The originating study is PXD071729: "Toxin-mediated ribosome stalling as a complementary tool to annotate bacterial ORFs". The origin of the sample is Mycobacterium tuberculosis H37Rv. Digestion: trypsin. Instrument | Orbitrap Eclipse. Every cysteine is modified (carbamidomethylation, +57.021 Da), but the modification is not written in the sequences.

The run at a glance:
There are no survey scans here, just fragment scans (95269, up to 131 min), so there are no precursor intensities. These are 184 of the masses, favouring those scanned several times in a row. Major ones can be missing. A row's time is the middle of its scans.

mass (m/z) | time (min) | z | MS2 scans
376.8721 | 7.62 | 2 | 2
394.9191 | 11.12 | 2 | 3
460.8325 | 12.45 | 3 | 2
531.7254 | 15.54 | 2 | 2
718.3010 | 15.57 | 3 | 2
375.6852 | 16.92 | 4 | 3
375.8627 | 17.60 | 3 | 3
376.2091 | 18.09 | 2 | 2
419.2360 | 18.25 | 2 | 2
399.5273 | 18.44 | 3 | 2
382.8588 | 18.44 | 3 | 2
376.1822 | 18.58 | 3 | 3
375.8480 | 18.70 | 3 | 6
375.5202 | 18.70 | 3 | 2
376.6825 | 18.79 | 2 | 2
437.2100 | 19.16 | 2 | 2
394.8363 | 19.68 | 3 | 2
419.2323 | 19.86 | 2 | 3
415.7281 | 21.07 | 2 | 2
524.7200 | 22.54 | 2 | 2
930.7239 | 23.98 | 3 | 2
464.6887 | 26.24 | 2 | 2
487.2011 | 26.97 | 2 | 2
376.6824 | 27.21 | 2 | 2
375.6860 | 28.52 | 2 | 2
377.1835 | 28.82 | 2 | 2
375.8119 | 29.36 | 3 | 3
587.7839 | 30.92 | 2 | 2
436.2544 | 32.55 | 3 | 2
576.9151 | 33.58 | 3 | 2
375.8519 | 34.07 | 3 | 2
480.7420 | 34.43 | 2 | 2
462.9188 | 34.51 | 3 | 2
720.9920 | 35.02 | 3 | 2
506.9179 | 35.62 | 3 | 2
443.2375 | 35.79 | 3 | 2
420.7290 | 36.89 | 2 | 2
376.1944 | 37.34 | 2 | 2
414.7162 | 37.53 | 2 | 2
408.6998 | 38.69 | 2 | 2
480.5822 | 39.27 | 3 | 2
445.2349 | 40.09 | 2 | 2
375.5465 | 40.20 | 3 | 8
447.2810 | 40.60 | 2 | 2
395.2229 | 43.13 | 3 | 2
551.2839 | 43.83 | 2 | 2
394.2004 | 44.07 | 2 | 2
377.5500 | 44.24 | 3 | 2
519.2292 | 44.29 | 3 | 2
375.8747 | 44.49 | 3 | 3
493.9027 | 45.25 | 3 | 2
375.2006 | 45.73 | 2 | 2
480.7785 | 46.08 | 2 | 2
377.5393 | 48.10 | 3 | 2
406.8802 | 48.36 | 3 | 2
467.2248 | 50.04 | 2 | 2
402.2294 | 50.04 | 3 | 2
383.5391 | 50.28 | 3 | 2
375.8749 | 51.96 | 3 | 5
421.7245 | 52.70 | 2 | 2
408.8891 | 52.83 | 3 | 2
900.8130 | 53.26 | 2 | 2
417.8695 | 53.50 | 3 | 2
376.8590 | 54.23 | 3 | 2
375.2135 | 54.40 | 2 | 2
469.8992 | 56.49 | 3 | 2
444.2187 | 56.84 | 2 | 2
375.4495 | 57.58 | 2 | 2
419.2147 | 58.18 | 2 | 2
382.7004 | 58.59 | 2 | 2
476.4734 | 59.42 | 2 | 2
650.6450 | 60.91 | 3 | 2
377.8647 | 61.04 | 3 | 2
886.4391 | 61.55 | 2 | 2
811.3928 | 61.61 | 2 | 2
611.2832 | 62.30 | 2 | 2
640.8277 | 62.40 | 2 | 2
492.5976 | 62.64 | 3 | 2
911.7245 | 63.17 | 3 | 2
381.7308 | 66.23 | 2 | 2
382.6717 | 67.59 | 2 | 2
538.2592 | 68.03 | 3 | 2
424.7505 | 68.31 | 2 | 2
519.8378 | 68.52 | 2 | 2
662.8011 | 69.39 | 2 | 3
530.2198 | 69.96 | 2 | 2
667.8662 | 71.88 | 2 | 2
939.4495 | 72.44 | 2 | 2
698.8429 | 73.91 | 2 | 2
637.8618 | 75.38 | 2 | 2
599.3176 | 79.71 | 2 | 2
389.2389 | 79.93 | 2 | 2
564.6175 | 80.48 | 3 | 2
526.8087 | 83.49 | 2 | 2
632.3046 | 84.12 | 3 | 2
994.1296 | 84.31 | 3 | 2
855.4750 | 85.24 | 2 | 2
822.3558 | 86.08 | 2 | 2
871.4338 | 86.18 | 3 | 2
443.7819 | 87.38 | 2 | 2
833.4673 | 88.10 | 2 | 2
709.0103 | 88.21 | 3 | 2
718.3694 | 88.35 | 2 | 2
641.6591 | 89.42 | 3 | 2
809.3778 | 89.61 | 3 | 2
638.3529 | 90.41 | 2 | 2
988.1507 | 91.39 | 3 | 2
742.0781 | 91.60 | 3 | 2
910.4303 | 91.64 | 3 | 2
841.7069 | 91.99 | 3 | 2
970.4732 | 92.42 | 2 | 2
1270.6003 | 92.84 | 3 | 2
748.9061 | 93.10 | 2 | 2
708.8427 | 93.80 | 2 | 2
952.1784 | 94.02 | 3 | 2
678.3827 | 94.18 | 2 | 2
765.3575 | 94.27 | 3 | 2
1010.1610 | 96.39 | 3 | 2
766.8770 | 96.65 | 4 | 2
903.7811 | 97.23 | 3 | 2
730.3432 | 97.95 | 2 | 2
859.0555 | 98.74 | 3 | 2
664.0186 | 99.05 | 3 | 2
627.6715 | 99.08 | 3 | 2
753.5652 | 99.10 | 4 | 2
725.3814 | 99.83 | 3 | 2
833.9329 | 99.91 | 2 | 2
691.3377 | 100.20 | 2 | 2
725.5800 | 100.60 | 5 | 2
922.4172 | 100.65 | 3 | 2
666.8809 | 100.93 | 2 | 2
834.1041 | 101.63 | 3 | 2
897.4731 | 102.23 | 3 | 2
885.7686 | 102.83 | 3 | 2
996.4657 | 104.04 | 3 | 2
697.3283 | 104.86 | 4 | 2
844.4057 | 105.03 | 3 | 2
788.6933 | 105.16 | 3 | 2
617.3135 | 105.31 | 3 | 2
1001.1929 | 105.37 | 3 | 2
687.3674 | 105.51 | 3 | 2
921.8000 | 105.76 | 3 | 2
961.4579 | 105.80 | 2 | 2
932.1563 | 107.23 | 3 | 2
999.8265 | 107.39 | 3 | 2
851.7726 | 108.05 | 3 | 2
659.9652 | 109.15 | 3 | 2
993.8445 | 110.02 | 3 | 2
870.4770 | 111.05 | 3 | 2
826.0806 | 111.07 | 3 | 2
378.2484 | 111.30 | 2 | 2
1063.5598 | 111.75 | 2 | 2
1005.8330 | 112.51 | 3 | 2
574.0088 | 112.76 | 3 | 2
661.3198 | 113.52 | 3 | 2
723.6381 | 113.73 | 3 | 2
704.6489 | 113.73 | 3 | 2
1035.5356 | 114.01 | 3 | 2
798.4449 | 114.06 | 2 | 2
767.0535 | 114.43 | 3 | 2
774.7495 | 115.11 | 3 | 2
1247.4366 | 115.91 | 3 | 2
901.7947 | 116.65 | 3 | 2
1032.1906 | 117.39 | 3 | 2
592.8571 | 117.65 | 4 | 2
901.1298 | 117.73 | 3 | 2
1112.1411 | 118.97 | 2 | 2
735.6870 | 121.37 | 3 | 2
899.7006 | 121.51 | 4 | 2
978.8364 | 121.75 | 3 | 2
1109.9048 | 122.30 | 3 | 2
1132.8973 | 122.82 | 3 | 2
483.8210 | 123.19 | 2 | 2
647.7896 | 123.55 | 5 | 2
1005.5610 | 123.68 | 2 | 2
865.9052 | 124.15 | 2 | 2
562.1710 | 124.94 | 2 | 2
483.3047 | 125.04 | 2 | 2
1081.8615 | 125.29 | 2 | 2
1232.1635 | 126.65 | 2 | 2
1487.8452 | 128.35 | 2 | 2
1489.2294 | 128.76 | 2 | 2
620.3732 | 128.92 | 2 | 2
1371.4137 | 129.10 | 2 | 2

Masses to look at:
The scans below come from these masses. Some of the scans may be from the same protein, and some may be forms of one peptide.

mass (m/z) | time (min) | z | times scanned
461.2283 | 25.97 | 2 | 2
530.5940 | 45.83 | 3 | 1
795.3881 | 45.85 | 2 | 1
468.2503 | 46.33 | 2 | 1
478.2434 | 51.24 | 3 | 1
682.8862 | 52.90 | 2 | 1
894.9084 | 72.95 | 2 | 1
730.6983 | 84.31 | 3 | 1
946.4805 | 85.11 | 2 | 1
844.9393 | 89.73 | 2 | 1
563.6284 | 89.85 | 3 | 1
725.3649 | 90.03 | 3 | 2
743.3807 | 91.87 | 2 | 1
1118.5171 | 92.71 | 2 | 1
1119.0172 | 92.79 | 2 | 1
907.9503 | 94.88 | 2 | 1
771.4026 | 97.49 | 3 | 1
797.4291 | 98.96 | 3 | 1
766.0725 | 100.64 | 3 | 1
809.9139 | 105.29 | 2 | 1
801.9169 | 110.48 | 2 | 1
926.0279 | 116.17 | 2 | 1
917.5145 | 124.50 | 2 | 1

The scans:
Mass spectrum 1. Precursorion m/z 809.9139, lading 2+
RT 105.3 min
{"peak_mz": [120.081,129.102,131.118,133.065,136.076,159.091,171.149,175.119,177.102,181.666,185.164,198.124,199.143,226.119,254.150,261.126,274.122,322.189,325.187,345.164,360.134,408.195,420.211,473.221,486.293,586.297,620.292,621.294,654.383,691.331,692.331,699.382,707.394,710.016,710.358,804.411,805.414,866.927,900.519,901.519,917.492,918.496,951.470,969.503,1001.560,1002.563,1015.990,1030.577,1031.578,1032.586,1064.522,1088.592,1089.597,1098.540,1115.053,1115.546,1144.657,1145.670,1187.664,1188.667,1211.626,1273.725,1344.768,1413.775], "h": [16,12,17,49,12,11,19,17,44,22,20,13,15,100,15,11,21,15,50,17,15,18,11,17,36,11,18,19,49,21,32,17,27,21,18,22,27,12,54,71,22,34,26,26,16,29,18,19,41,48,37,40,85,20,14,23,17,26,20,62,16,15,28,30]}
Annotated peaks: 120.08 immonium F | 129.10 y1-H2O | 159.09 immonium W | 408.20 b3 | 486.29 y4 | 654.38 y6 | 969.50 y8 | 1098.54 y9 | 1211.63 y10
Candidate peptides:
  LFM(+15.99)LEWEPAPLEK, probability 90%
Protein: Phenolphthiocerol/phthiocerol polyketide synthase subunit C (ppsC, P96202)
Likely interfering peptide: LCAQILLLAAEDASK (2+, m/z 808.44): 274.12 b2 | 420.21 y4 | 473.22 b4 | 620.29 y6 | 699.38 b6 | 804.41 y8 | 917.49 y9 | 1030.58 y10

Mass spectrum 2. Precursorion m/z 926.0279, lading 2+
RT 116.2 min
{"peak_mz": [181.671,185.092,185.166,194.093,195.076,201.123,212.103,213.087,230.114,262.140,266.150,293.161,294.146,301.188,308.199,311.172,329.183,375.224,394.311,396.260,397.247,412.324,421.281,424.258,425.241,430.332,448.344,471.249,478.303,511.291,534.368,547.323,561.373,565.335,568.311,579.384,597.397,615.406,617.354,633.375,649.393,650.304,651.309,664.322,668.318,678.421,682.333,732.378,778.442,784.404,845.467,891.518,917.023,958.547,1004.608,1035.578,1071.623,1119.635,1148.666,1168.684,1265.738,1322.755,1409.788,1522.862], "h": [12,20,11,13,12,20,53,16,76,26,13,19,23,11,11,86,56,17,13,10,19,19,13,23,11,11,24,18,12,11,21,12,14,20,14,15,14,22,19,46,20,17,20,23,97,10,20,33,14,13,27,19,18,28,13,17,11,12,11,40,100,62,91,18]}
Annotated peaks: 201.12 internal TV | 212.10 b2-H2O | 213.09 b2-NH3 | 230.11 b2 | 262.14 y2 | 301.19 a3 | 308.20 internal PPL | 311.17 b3-H2O | 329.18 b3 | 375.22 y3 | 421.28 internal PPLL | 424.26 b4-H2O | 425.24 b4-NH3 | 471.25 internal LIDE | 511.29 b5-H2O | 534.37 internal PPLLI | 568.31 b6-H2O | 617.35 y5 | 633.38 y11^2 | 649.39 internal PPLLID | 732.38 y6 | 845.47 y7 | 917.02 precursor-H2O^2 | 958.55 y8 | 1071.62 y9 | 1168.68 y10 | 1265.74 y11 | 1322.76 y12 | 1409.79 y13 | 1522.86 y14
Candidate peptides:
  QTVISGPPLLIDELIDK, probability 99%
Protein: Phenolphthiocerol/phthiocerol polyketide synthase subunit C (ppsC, P96202)

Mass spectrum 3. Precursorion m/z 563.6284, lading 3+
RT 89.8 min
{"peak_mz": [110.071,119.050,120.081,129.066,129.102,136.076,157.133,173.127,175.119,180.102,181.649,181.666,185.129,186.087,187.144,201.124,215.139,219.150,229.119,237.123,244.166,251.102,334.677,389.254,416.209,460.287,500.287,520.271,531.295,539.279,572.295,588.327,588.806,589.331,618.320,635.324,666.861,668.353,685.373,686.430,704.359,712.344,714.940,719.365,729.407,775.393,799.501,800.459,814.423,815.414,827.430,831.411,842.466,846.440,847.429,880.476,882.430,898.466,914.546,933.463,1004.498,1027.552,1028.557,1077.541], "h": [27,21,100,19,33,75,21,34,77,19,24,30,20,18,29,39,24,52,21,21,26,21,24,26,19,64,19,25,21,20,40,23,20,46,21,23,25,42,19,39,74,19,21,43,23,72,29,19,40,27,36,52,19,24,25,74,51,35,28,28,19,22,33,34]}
Annotated peaks: 175.12 y1 | 187.14 a2 | 215.14 b2 | 389.25 y3 | 460.29 y4 | 572.30 b5 | 589.33 y5 | 685.37 b6 | 704.36 y6 | 775.39 y7 | 846.44 y8 | 933.46 y9 | 1004.50 y10
Candidate peptides:
  ITDLELASAADEATLR, probability 99%
Protein: Phenolphthiocerol/phthiocerol polyketide synthase subunit C (ppsC, P96202)

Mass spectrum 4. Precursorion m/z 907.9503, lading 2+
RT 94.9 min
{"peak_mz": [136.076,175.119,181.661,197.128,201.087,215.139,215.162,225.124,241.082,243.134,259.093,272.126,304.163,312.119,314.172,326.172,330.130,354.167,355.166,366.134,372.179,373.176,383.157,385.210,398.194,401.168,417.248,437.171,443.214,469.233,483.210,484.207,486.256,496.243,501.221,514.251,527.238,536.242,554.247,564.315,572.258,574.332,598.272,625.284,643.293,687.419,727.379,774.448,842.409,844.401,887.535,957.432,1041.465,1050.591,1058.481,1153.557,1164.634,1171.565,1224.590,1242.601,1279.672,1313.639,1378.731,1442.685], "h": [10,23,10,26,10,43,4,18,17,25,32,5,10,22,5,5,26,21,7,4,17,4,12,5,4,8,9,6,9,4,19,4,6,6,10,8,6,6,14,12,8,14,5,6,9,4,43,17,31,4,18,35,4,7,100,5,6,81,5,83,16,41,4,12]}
Annotated peaks: 136.08 immonium Y | 175.12 y1 | 437.17 b4 | 536.24 b5 | 574.33 y5 | 687.42 y6 | 774.45 y7 | 887.54 y8 | 1041.47 b9 | 1050.59 y9 | 1164.63 y10 | 1279.67 y11 | 1378.73 y12
Candidate peptides:
  ASYDVDNYLSIGTLQR, probability 90%
Protein: Phenolphthiocerol/phthiocerol polyketide synthase subunit C (ppsC, P96202)
Likely interfering peptide: ELEEAALTDDYFIER (2+, m/z 907.43): 243.13 b2 | 304.16 y2 | 372.18 b3 | 417.25 y3 | 501.22 b4 | 564.32 y4 | 572.26 b5 | 643.29 b6 | 727.38 y5 | 842.41 y6 | 957.43 y7 | 1058.48 y8 | 1171.57 y9 | 1242.60 y10 | 1313.64 y11 | 1442.69 y12

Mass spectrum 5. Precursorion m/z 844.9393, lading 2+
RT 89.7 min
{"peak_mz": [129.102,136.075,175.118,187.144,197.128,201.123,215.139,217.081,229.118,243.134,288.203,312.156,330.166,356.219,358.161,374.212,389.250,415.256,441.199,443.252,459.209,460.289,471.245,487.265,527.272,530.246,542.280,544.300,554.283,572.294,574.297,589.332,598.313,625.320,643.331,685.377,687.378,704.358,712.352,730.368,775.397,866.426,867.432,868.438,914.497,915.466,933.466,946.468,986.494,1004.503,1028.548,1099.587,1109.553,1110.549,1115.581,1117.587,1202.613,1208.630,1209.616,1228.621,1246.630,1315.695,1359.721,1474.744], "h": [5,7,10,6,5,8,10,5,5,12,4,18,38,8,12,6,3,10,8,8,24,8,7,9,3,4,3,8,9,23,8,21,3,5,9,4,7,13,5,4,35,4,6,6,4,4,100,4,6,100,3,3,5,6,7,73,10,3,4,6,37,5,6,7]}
The same neutral mass as scan 3, at another charge and at about the same time. The peaks in common include that scan's y1, y3, y4, y5, y6, y7, y9 and y10.
Annotated peaks: 175.12 y1 | 187.14 a2 | 197.13 b2-H2O | 201.12 internal DL-CO | 215.14 b2 | 217.08 internal TD | 229.12 internal DL | 243.13 internal LE | 288.20 y2 | 312.16 b3-H2O | 330.17 b3 | 356.22 internal LEL | 358.16 internal DLE | 389.25 y3 | 415.26 a4 | 443.25 b4 | 459.21 internal TDLE | 460.29 y4 | 471.25 internal DLEL | 544.30 a5 | 554.28 b5-H2O | 572.29 b5 | 589.33 y5 | 685.38 b6 | 704.36 y6 | 775.40 y7 | 933.47 y9 | 986.49 y10-H2O | 1004.50 y10 | 1099.59 y11-H2O | 1117.59 y11 | 1228.62 y12-H2O | 1246.63 y12 | 1359.72 y13 | 1474.74 y14
Candidate peptides:
  ITDLELASAADEATLR, probability 99%
Protein: Phenolphthiocerol/phthiocerol polyketide synthase subunit C (ppsC, P96202)

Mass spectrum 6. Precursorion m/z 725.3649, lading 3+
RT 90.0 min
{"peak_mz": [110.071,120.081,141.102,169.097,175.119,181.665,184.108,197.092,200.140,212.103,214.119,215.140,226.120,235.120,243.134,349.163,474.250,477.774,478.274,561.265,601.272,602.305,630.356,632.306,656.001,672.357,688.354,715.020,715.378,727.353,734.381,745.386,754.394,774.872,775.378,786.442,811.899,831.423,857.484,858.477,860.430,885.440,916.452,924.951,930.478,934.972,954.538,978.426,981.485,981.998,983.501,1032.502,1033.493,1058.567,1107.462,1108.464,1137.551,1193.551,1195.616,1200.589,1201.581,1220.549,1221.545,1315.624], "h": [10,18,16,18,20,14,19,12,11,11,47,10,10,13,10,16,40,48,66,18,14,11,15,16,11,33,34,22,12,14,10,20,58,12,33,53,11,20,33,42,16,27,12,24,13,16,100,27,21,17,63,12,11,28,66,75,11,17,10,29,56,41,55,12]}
Annotated peaks: 110.07 immonium H | 175.12 y1 | 197.09 b2-NH3 | 214.12 b2 | 474.25 y4 | 602.31 y5 | 715.38 y6 | 774.87 y14^2 | 786.44 y7 | 934.97 b18^2 | 1032.50 y9 | 1200.59 y11
Candidate peptides:
  VNIEVAPHNPAMDALQPAMR, probability 98%
Protein: Phenolphthiocerol/phthiocerol polyketide synthase subunit C (ppsC, P96202) (or a close relative)
Likely interfering peptide: VFSREDEDELPAGVNELVR (3+, m/z 725.36): 630.36 y5 | 857.48 y8 | 954.54 y9 | 1107.46 b9 | 1220.55 b10

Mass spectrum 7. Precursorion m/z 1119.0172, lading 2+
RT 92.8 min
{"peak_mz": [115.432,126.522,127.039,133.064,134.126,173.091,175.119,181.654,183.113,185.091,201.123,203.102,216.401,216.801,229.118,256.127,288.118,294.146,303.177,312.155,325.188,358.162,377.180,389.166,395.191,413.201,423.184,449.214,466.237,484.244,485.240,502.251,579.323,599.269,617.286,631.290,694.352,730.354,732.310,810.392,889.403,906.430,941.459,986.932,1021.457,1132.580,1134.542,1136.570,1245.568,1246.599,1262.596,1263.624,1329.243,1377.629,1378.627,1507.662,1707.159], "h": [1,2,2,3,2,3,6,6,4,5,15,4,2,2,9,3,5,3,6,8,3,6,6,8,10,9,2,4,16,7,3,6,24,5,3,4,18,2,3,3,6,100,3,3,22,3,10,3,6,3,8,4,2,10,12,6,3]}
Annotated peaks: 173.09 internal TA | 175.12 y1 | 185.09 internal TT-H2O | 201.12 a2 | 203.10 internal TT | 229.12 b2 | 288.12 internal TAD | 303.18 y2 | 312.16 b3-H2O | 358.16 internal DLE | 389.17 internal TTAD | 413.20 b4-H2O | 449.21 y3-NH3 | 466.24 y3 | 484.24 b5-H2O | 502.25 b5 | 579.32 y4 | 599.27 b6-H2O | 694.35 y5 | 730.35 b7 | 889.40 y7-NH3 | 906.43 y7 | 1021.46 y8 | 1134.54 y9 | 1245.57 y10-NH3 | 1262.60 y10 | 1377.63 y11 | 1378.63 y11 M+1
Candidate peptides:
  EVTTADLEDQLDPDDLYQR picked at isotope +1, probability 99%
Protein: Phenolphthiocerol/phthiocerol polyketide synthase subunit C (ppsC, P96202)

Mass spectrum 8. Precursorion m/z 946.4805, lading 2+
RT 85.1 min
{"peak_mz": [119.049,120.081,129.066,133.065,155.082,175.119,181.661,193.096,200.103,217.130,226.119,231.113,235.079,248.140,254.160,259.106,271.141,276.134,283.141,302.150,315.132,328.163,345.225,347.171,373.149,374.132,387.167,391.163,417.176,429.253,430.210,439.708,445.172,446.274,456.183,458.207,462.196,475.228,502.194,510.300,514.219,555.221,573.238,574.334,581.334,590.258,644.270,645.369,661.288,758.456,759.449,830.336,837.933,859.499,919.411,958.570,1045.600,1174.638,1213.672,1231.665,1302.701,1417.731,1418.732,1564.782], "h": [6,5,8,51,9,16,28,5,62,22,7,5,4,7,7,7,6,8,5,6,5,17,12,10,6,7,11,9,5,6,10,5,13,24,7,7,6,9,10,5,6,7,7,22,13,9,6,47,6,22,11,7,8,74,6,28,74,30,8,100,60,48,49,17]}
Annotated peaks: 120.08 immonium F | 129.07 b2 | 175.12 y1 | 200.10 b3 | 248.14 internal QF-CO | 271.14 internal AAQ | 276.13 internal QF | 328.16 b4 | 345.23 y3 | 347.17 internal AQF | 391.16 internal QFD | 446.27 y4 | 458.21 b5-NH3 | 462.20 internal AQFD | 475.23 b5 | 573.24 b6-NH3 | 574.33 y5 | 590.26 b6 | 644.27 b7-NH3 | 645.37 y6 | 661.29 b7 | 758.46 y7 | 830.34 b9-NH3 | 837.93 y16-H2O^2 | 859.50 y8 | 958.57 y9 | 1045.60 y10 | 1174.64 y11 | 1231.67 y12 | 1302.70 y13 | 1417.73 y14 | 1418.73 y14 M+1 | 1564.78 y15
Candidate peptides:
  GAAQFDAGESVTLAQTGLR, probability 99%
Protein: Phenolphthiocerol/phthiocerol polyketide synthase subunit C (ppsC, P96202)

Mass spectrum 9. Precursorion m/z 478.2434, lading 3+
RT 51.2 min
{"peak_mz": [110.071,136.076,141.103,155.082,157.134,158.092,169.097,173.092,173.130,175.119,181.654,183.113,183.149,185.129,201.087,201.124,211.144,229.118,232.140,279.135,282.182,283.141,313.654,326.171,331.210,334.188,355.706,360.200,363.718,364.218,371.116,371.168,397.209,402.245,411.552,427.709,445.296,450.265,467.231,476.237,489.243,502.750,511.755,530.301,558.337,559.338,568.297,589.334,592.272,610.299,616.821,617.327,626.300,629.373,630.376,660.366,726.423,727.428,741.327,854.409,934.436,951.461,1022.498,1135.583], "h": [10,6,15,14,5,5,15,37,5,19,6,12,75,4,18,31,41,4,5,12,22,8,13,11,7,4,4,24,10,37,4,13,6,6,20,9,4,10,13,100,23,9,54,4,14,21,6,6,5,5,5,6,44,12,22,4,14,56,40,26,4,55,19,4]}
Annotated peaks: 110.07 immonium H | 141.10 internal AP-CO | 157.13 internal LA-CO | 158.09 y1-NH3 | 169.10 internal AP | 173.09 a2 | 175.12 y1 | 183.15 internal PL-CO | 185.13 internal LA | 201.09 b2 | 211.14 internal PL | 282.18 internal PLA | 313.65 y5^2 | 360.20 y3 | 371.17 y6^2 | 411.55 y11^3 | 427.71 y7^2 | 467.23 y8-H2O^2 | 476.24 y8^2 | 489.24 y4 | 502.75 y9-H2O^2 | 511.76 y9^2 | 568.30 y10^2 | 592.27 internal PLDHE | 616.82 y11^2 | 617.33 y11^2 M+1 | 626.30 y5 | 741.33 y6 | 854.41 y7 | 934.44 y8-NH3 | 951.46 y8 | 1022.50 y9 | 1135.58 y10
Candidate peptides:
  AEPLAPLDHEGQR, probability 99%
Protein: Phenolphthiocerol/phthiocerol polyketide synthase subunit C (ppsC, P96202)
Likely interfering peptide: EVPANLVGR (2+, m/z 477.77): 229.12 b2 | 232.14 y2 | 326.17 b3 | 331.21 y3 | 397.21 b4 | 558.34 y5 | 629.37 y6 | 726.42 y7

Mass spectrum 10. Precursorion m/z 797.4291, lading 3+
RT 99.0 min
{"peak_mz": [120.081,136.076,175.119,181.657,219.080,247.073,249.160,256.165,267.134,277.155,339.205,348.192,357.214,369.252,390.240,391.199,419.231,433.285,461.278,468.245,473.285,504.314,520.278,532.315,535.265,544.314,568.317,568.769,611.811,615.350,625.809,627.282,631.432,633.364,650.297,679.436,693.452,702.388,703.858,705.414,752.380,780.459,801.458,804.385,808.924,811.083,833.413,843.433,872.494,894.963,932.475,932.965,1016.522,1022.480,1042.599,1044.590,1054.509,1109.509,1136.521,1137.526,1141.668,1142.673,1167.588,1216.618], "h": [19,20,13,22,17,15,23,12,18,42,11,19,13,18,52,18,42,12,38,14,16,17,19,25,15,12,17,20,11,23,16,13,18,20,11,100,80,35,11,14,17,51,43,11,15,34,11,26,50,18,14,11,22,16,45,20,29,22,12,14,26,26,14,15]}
Annotated peaks: 120.08 immonium F | 175.12 y1 | 473.29 y5 | 568.77 b12^2 | 702.39 y7 | 801.46 y8 | 872.49 y9 | 1042.60 y11 | 1136.52 b12 | 1137.53 b12 M+1 | 1141.67 y12 | 1142.67 y12 M+1
Candidate peptides:
  GAGQQHGPAFQGIVGLAVTQAGVAR, probability 90%
Protein: Phenolphthiocerol/phthiocerol polyketide synthase subunit C (ppsC, P96202)

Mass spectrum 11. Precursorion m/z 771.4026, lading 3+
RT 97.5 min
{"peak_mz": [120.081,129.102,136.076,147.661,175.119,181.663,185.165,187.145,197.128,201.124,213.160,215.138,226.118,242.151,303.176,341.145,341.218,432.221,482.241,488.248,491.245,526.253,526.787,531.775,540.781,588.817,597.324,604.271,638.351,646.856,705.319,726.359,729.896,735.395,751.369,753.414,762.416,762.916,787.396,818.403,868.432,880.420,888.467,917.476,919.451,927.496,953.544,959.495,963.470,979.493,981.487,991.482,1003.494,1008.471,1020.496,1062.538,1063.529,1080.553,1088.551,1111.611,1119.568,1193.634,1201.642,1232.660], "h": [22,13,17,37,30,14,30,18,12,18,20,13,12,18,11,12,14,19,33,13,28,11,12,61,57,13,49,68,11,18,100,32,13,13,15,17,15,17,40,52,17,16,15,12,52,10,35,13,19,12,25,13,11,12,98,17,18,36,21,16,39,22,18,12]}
Annotated peaks: 175.12 y1 | 185.17 internal VL-CO | 187.15 internal TL-CO | 197.13 internal TL-H2O | 201.12 internal VT | 213.16 internal VL | 215.14 internal TL | 303.18 y2 | 432.22 y3 | 482.24 b9-H2O^2 | 491.25 b9^2 | 526.25 b4 | 531.78 b10-H2O^2 | 540.78 b10^2 | 588.82 b11-NH3^2 | 597.32 b11^2 | 604.27 y5 | 638.35 b12-NH3^2 | 646.86 b12^2 | 705.32 y6 | 726.36 b6 | 818.40 y7 | 919.45 y8 | 963.47 b9-H2O | 981.49 b9 | 1020.50 y9 | 1062.54 b10-H2O | 1063.53 b10-NH3 | 1080.55 b10 | 1119.57 y10 | 1193.63 b11 | 1232.66 y11
Candidate peptides:
  QM(+15.99)LHVTPGTVLVTTLTGDEQR, probability 99%
Protein: Phenolphthiocerol/phthiocerol polyketide synthase subunit C (ppsC, P96202)

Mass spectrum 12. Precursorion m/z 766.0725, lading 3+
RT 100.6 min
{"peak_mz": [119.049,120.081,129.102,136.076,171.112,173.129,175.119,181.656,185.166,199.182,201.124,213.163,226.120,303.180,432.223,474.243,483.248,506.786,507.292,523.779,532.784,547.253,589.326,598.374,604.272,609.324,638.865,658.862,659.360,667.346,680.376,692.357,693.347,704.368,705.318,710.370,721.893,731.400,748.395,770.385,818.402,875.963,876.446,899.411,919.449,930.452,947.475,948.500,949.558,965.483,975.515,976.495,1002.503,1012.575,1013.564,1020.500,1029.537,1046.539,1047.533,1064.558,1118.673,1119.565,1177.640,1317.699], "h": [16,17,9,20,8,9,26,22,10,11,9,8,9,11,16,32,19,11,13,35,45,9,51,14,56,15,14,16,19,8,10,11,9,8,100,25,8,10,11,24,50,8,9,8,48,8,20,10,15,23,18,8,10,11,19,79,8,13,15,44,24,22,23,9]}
Relative to scan 11, the neutral mass is about 15.99 Da lighter. Recurring here: scan 11's y2, y3, y5, y6, y7, y8, y9 and y10. Shifted by that mass, divided by the ion's charge: that scan's b6 to 710.37, b9 to 965.48, b9^2 to 483.25, b10 to 1064.56, b10^2 to 532.78.
Annotated peaks: 173.13 internal VT-CO | 175.12 y1 | 201.12 internal VT | 303.18 y2 | 432.22 y3 | 474.24 b9-H2O^2 | 483.25 b9^2 | 523.78 b10-H2O^2 | 532.78 b10^2 | 547.25 y4 | 589.33 b11^2 | 604.27 y5 | 609.32 b5 | 638.87 b12^2 | 680.38 b13-H2O^2 | 692.36 b6-H2O | 693.35 b6-NH3 | 705.32 y6 | 710.37 b6 | 731.40 b14-NH3^2 | 818.40 y7 | 919.45 y8 | 947.48 b9-H2O | 965.48 b9 | 1002.50 y9-H2O | 1020.50 y9 | 1046.54 b10-H2O | 1047.53 b10-NH3 | 1064.56 b10 | 1119.57 y10 | 1177.64 b11
Candidate peptides:
  QMLHVTPGTVLVTTLTGDEQR, probability 99%
Protein: Phenolphthiocerol/phthiocerol polyketide synthase subunit C (ppsC, P96202)

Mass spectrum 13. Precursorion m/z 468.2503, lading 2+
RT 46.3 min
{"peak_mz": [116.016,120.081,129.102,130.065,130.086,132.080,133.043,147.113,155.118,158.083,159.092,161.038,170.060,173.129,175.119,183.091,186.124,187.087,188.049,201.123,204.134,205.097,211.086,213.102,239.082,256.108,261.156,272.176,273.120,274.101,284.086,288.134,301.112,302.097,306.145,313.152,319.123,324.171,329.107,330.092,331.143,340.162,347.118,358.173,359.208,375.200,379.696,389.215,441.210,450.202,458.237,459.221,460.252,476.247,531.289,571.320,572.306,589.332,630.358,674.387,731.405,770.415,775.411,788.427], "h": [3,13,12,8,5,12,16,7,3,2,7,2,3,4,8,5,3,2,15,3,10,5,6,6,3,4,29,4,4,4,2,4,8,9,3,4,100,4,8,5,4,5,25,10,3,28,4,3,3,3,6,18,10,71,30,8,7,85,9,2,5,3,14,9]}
Annotated peaks: 120.08 immonium F | 175.12 y1 | 187.09 b2-H2O | 205.10 b2 | 273.12 y2-NH3 | 288.13 b3-H2O | 306.15 b3 | 389.22 y3 | 458.24 b5-H2O | 460.25 y4 | 476.25 b5 | 531.29 y5 | 630.36 y6 | 731.41 y7 | 770.42 y8-H2O | 788.43 y8
Candidate peptides:
  FGTVAAVDR, probability 99%
Protein: Phenolphthiocerol/phthiocerol polyketide synthase subunit C (ppsC, P96202)

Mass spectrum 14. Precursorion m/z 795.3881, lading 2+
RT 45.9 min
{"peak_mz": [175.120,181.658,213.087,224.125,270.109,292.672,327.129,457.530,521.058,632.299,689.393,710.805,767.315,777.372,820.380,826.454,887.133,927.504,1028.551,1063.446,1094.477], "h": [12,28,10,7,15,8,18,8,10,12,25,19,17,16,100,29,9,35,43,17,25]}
Annotated peaks: 175.12 y1 | 689.39 y7 | 826.45 y8 | 927.50 y9 | 1028.55 y10
Candidate peptides:
  SGSSGWTTHATATVAR, probability 90%
Protein: Phenolphthiocerol/phthiocerol polyketide synthase subunit C (ppsC, P96202)

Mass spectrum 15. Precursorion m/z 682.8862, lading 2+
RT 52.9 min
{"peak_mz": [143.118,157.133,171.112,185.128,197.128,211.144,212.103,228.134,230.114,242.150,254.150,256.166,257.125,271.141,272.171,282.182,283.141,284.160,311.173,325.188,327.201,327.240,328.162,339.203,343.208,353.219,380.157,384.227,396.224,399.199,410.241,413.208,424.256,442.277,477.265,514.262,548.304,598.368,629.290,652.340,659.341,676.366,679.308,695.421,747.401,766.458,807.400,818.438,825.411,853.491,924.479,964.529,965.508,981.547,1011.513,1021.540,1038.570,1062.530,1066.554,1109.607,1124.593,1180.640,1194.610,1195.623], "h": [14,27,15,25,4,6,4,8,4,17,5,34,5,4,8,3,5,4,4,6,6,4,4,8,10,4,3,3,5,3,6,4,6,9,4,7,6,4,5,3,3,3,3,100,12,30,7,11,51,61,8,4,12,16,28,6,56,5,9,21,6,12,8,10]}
Annotated peaks: 157.13 a2 | 185.13 b2 | 254.15 internal PGV | 256.17 b3 | 257.13 internal AGQ | 272.17 y2 | 325.19 internal APGV | 327.20 b4 | 328.16 internal AAGQ | 343.21 y3 | 353.22 internal PGVV | 384.23 b5 | 424.26 internal PGVVA | 442.28 y4 | 598.37 y6 | 652.34 b8-H2O | 695.42 y7 | 766.46 y8 | 807.40 b10-NH3 | 853.49 y9 | 964.53 y10-NH3 | 981.55 y10 | 1021.54 y11-NH3 | 1038.57 y11 | 1109.61 y12 | 1180.64 y13
Candidate peptides:
  ALAAGQSAPGVVAPR, probability 99%
Protein: Phenolphthiocerol/phthiocerol polyketide synthase subunit C (ppsC, P96202)
Likely interfering peptide: VAAISVPVDHTEK (2+, m/z 683.37): 171.11 b2 | 242.15 b3 | 514.26 y4 | 629.29 y5 | 825.41 y7 | 924.48 y8 | 1011.51 y9 | 1124.59 y10

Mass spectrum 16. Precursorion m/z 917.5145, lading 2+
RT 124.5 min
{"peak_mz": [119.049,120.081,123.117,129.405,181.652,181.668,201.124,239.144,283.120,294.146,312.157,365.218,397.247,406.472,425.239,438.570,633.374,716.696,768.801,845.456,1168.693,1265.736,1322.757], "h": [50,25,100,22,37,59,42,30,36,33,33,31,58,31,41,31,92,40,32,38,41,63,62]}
Compared with scan 2, this peptide measures about 17.03 Da lighter. Shared peaks include that scan's y7, y10, y11, y11^2 and y12. Moved by the same mass: scan 2's b3 to 312.16.
Annotated peaks: 294.15 b3-H2O | 312.16 b3 | 365.22 internal GPPL | 397.25 a4 | 425.24 b4 | 633.37 y11^2 | 845.46 y7 | 1168.69 y10 | 1265.74 y11 | 1322.76 y12
Candidate peptides:
  (-17.03)-QTVISGPPLLIDELIDK, probability 90%
Protein: Phenolphthiocerol/phthiocerol polyketide synthase subunit C (ppsC, P96202)

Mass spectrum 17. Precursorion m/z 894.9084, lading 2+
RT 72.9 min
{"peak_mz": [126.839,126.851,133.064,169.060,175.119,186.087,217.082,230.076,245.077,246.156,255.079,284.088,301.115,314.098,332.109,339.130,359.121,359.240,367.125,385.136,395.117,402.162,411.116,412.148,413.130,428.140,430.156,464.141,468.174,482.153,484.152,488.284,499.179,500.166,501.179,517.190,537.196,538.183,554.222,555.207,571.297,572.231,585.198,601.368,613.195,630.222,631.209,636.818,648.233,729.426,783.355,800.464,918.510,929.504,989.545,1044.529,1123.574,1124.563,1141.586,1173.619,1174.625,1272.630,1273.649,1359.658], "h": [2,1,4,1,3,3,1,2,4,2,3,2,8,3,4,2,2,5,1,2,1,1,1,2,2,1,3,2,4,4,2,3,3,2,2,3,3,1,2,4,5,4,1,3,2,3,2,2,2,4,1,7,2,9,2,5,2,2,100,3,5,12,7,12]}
Annotated peaks: 169.06 b2-NH3 | 175.12 y1 | 186.09 b2 | 217.08 internal ES | 230.08 internal ND | 245.08 internal DE | 246.16 y2 | 284.09 b3-NH3 | 301.12 b3 | 314.10 internal DES-H2O | 332.11 internal DES | 359.12 internal NDE | 359.24 y3 | 402.16 a4 | 412.15 b4-H2O | 413.13 b4-NH3 | 430.16 b4 | 488.28 y4 | 499.18 b5-H2O | 500.17 b5-NH3 | 517.19 b5 | 571.30 y10^2 | 601.37 y5 | 630.22 b6-H2O | 631.21 b6-NH3 | 636.82 y11^2 | 648.23 b6 | 729.43 y6 | 800.46 y7 | 929.50 y8 | 1044.53 y9 | 1123.57 y10-H2O | 1124.56 y10-NH3 | 1141.59 y10 | 1272.63 y11 | 1359.66 y12
Candidate peptides:
  ANDESMPDEAQLELAR, probability 99%
Protein: Phenolphthiocerol/phthiocerol polyketide synthase subunit C (ppsC, P96202)

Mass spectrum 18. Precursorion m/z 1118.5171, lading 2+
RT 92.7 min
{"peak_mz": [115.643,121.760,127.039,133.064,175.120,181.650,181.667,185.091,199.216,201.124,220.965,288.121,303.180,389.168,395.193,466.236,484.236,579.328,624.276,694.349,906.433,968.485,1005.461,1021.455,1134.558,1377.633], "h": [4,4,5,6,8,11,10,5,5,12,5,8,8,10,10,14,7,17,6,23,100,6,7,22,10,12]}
Annotated peaks: 175.12 y1 | 201.12 a2 | 288.12 internal TAD | 303.18 y2 | 389.17 internal TTAD | 466.24 y3 | 484.24 b5-H2O | 579.33 y4 | 694.35 y5 | 906.43 y7 | 1021.46 y8 | 1134.56 y9 | 1377.63 y11
Candidate peptides:
  EVTTADLEDQLDPDDLYQR, probability 99%
Protein: Phenolphthiocerol/phthiocerol polyketide synthase subunit C (ppsC, P96202)

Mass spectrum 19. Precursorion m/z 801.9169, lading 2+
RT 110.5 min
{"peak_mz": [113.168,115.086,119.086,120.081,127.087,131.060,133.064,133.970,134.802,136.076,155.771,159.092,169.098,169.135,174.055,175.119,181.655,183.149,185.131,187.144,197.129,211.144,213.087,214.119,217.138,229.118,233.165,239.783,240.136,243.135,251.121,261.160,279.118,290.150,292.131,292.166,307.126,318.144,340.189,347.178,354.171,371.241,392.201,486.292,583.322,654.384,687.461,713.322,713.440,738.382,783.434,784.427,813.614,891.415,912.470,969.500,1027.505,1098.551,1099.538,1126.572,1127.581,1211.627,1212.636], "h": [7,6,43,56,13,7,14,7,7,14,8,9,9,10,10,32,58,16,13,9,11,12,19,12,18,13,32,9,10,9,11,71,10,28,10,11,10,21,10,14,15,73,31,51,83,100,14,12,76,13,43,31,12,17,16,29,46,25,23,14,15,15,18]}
Relative to scan 1, this peptide measures about 15.99 Da lighter. The peaks in common include that scan's y4, y6, y8, y9 and y10. Moved by the same mass: that scan's b3 to 392.20.
Annotated peaks: 120.08 immonium F | 159.09 immonium W | 233.17 a2 | 261.16 b2 | 340.19 internal PLE | 392.20 b3 | 486.29 y4 | 654.38 y6 | 783.43 y7 | 969.50 y8 | 1098.55 y9 | 1099.54 b9-H2O | 1211.63 y10 | 1212.64 y10 M+1
Candidate peptides:
  LFMLEWEPAPLEK, probability 99%
Protein: Phenolphthiocerol/phthiocerol polyketide synthase subunit C (ppsC, P96202)

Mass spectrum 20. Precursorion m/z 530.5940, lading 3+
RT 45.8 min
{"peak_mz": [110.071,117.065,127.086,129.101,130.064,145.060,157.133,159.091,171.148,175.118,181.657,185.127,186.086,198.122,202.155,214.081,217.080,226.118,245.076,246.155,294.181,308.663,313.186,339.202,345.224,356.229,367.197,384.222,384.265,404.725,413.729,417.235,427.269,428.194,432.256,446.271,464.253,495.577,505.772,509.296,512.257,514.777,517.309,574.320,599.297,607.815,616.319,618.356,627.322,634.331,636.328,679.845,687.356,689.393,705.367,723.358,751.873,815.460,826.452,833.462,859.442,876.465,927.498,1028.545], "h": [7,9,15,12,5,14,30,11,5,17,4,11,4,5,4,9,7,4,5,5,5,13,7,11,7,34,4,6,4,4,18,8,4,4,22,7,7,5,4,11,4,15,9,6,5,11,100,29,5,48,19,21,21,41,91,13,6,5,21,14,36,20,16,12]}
The same neutral mass as scan 14, in a different charge state and at about the same time. The peaks in common include that scan's y1, y7, y8, y9 and y10.
Annotated peaks: 110.07 immonium H | 117.07 a2 | 145.06 b2 | 159.09 immonium W | 175.12 y1 | 214.08 b3-H2O | 246.16 y2 | 345.22 y3 | 404.73 y8-H2O^2 | 413.73 y8^2 | 446.27 y4 | 464.25 y9^2 | 505.77 y10-H2O^2 | 514.78 y10^2 | 517.31 y5 | 599.30 y11-NH3^2 | 607.82 y11^2 | 618.36 y6 | 627.32 y12-H2O^2 | 636.33 y12^2 | 679.85 y13^2 | 689.39 y7 | 723.36 y14^2 | 751.87 y15^2 | 826.45 y8 | 927.50 y9 | 1028.55 y10
Candidate peptides:
  SGSSGWTTHATATVAR, probability 99%
Protein: Phenolphthiocerol/phthiocerol polyketide synthase subunit C (ppsC, P96202)

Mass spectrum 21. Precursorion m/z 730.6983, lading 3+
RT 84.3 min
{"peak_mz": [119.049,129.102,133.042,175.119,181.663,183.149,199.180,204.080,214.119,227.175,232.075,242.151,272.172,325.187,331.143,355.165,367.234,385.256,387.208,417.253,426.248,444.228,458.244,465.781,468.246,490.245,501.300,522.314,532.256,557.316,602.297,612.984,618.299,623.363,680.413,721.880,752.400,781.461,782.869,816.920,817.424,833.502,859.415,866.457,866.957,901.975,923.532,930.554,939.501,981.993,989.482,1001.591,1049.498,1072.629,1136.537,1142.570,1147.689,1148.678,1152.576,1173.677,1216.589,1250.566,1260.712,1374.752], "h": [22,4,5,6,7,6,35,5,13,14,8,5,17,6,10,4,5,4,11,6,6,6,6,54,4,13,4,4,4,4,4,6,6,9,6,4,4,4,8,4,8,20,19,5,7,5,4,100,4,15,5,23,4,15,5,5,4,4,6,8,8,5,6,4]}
Compared with scan 6, this peptide measures about 16.00 Da heavier. The peaks in common include scan 6's b2 and y1. Shifted by that mass, divided by the ion's charge: that scan's y4 to 490.25, y5 to 618.30, y11 to 1216.59, y14^2 to 782.87.
Annotated peaks: 175.12 y1 | 214.12 b2 | 426.25 y4-CH4SO | 490.25 y4 | 618.30 y5 | 782.87 y14^2 | 859.42 y16-NH3^2 | 1152.58 y11-CH4SO | 1216.59 y11
Candidate peptides:
  VNIEVAPHNPAMDALQPAM(+15.99)R, probability 90%
Protein: Phenolphthiocerol/phthiocerol polyketide synthase subunit C (ppsC, P96202) (or a close relative)
Likely interfering peptide: IICAVEENSTAAPPLTHIPR (3+, m/z 730.38): 227.18 b2 | 272.17 y2 | 385.26 y3 | 387.21 b3 | 458.24 b4 | 522.31 y4 | 623.36 y5 | 833.50 y7 | 930.55 y8 | 1001.59 y9 | 1072.63 y10 | 1173.68 y11 | 1260.71 y12 | 1374.75 y13

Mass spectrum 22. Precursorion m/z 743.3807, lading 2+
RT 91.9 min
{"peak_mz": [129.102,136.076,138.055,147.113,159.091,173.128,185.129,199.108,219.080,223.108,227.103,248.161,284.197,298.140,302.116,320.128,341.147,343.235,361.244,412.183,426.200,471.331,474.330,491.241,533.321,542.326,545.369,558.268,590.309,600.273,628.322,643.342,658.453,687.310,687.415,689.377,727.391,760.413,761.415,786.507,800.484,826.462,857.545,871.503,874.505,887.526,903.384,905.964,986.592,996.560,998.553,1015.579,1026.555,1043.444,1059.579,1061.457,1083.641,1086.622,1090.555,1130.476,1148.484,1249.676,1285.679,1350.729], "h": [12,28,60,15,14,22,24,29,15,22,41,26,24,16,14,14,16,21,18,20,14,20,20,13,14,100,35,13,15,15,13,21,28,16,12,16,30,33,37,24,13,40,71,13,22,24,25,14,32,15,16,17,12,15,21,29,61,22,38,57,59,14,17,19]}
Annotated peaks: 159.09 immonium W | 628.32 y5 | 727.39 y6 | 826.46 y7 | 996.56 y9
Candidate peptides:
  TSWDGIVVVCPPR, probability 90%
Protein: Phenolphthiocerol/phthiocerol polyketide synthase subunit C (ppsC, P96202)
Likely interfering peptide: SYGLHETDTGSPEAQIALLTK (3+, m/z 744.38): 147.11 y1 | 248.16 y2 | 361.24 y3 | 474.33 y4 | 545.37 y5 | 558.27 b5 | 658.45 y6 | 687.31 b6 | 786.51 y7 | 857.55 y8 | 903.38 b8 | 986.59 y9 | 1061.46 b10 | 1083.64 y10 | 1148.48 b11

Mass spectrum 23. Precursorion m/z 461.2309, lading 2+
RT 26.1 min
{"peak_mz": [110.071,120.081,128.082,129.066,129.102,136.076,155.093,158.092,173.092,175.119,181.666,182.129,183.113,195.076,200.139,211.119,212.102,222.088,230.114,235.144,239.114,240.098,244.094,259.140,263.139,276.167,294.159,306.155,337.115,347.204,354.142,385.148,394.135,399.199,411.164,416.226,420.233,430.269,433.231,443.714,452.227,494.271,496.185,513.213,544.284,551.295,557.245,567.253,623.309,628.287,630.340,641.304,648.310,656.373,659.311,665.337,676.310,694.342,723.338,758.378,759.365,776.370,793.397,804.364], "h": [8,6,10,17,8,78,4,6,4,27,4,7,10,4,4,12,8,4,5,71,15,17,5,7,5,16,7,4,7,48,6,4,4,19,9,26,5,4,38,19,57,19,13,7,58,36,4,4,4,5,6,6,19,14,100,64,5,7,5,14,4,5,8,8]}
Annotated peaks: 120.08 immonium F | 158.09 y1-NH3 | 175.12 y1 | 239.11 b2-H2O | 240.10 b2-NH3 | 259.14 y2-NH3 | 276.17 y2 | 347.20 y3 | 354.14 b3-NH3 | 411.16 b4-NH3 | 452.23 precursor-H2O^2 | 494.27 y4 | 551.30 y5 | 557.25 b5-H2O | 628.29 b6-H2O | 648.31 y6-NH3 | 665.34 y6 | 776.37 y7-NH3 | 793.40 y7
Candidate peptides:
  QQNGFATR, probability 99%
Protein: Phenolphthiocerol/phthiocerol polyketide synthase subunit C (ppsC, P96202)
Likely interfering peptide: YVDGAPGSR (2+, m/z 461.23): 263.14 b2 | 416.23 y4 | 544.28 y6 | 659.31 y7 | 758.38 y8

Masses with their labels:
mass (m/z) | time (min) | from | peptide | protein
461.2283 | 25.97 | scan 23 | QQNGFATR | ppsC
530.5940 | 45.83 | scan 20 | SGSSGWTTHATATVAR | ppsC
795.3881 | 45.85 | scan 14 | SGSSGWTTHATATVAR | ppsC
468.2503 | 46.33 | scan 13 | FGTVAAVDR | ppsC
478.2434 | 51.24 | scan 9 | AEPLAPLDHEGQR | ppsC
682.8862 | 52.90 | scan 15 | ALAAGQSAPGVVAPR | ppsC
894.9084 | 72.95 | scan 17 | ANDESMPDEAQLELAR | ppsC
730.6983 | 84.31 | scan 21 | VNIEVAPHNPAMDALQPAM(+15.99)R | ppsC (or a close relative)
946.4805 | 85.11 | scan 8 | GAAQFDAGESVTLAQTGLR | ppsC
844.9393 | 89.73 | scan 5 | ITDLELASAADEATLR | ppsC
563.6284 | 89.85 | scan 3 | ITDLELASAADEATLR | ppsC
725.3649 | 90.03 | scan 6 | VNIEVAPHNPAMDALQPAMR | ppsC (or a close relative)
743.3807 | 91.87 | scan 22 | TSWDGIVVVCPPR | ppsC
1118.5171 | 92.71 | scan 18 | EVTTADLEDQLDPDDLYQR | ppsC
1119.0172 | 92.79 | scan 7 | EVTTADLEDQLDPDDLYQR picked at isotope +1 | ppsC
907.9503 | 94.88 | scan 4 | ASYDVDNYLSIGTLQR | ppsC
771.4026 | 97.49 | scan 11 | QM(+15.99)LHVTPGTVLVTTLTGDEQR | ppsC
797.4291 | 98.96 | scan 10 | GAGQQHGPAFQGIVGLAVTQAGVAR | ppsC
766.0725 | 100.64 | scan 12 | QMLHVTPGTVLVTTLTGDEQR | ppsC
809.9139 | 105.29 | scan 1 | LFM(+15.99)LEWEPAPLEK | ppsC
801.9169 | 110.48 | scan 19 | LFMLEWEPAPLEK | ppsC
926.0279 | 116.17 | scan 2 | QTVISGPPLLIDELIDK | ppsC
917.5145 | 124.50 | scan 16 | (-17.03)-QTVISGPPLLIDELIDK | ppsC

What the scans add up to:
- Scans 1, 2, 3, 4, 5, 6, 7, 8, 9, 10, 11, 12, 13, 14, 15, 16, 17, 18, 19, 20, 21, 22 and 23: 16 peptides of Phenolphthiocerol/phthiocerol polyketide synthase subunit C (ppsC, P96202). These scans cover residues 532-540, 549-563, 728-744, 747-774, 855-870, 1001-1021, 1030-1058, 1060-1078, 1081-1105, 1230-1242, 1274-1289, 1295-1323 and 1353-1371 of its 2188 residues. 1 of the peptides could also come from a close relative.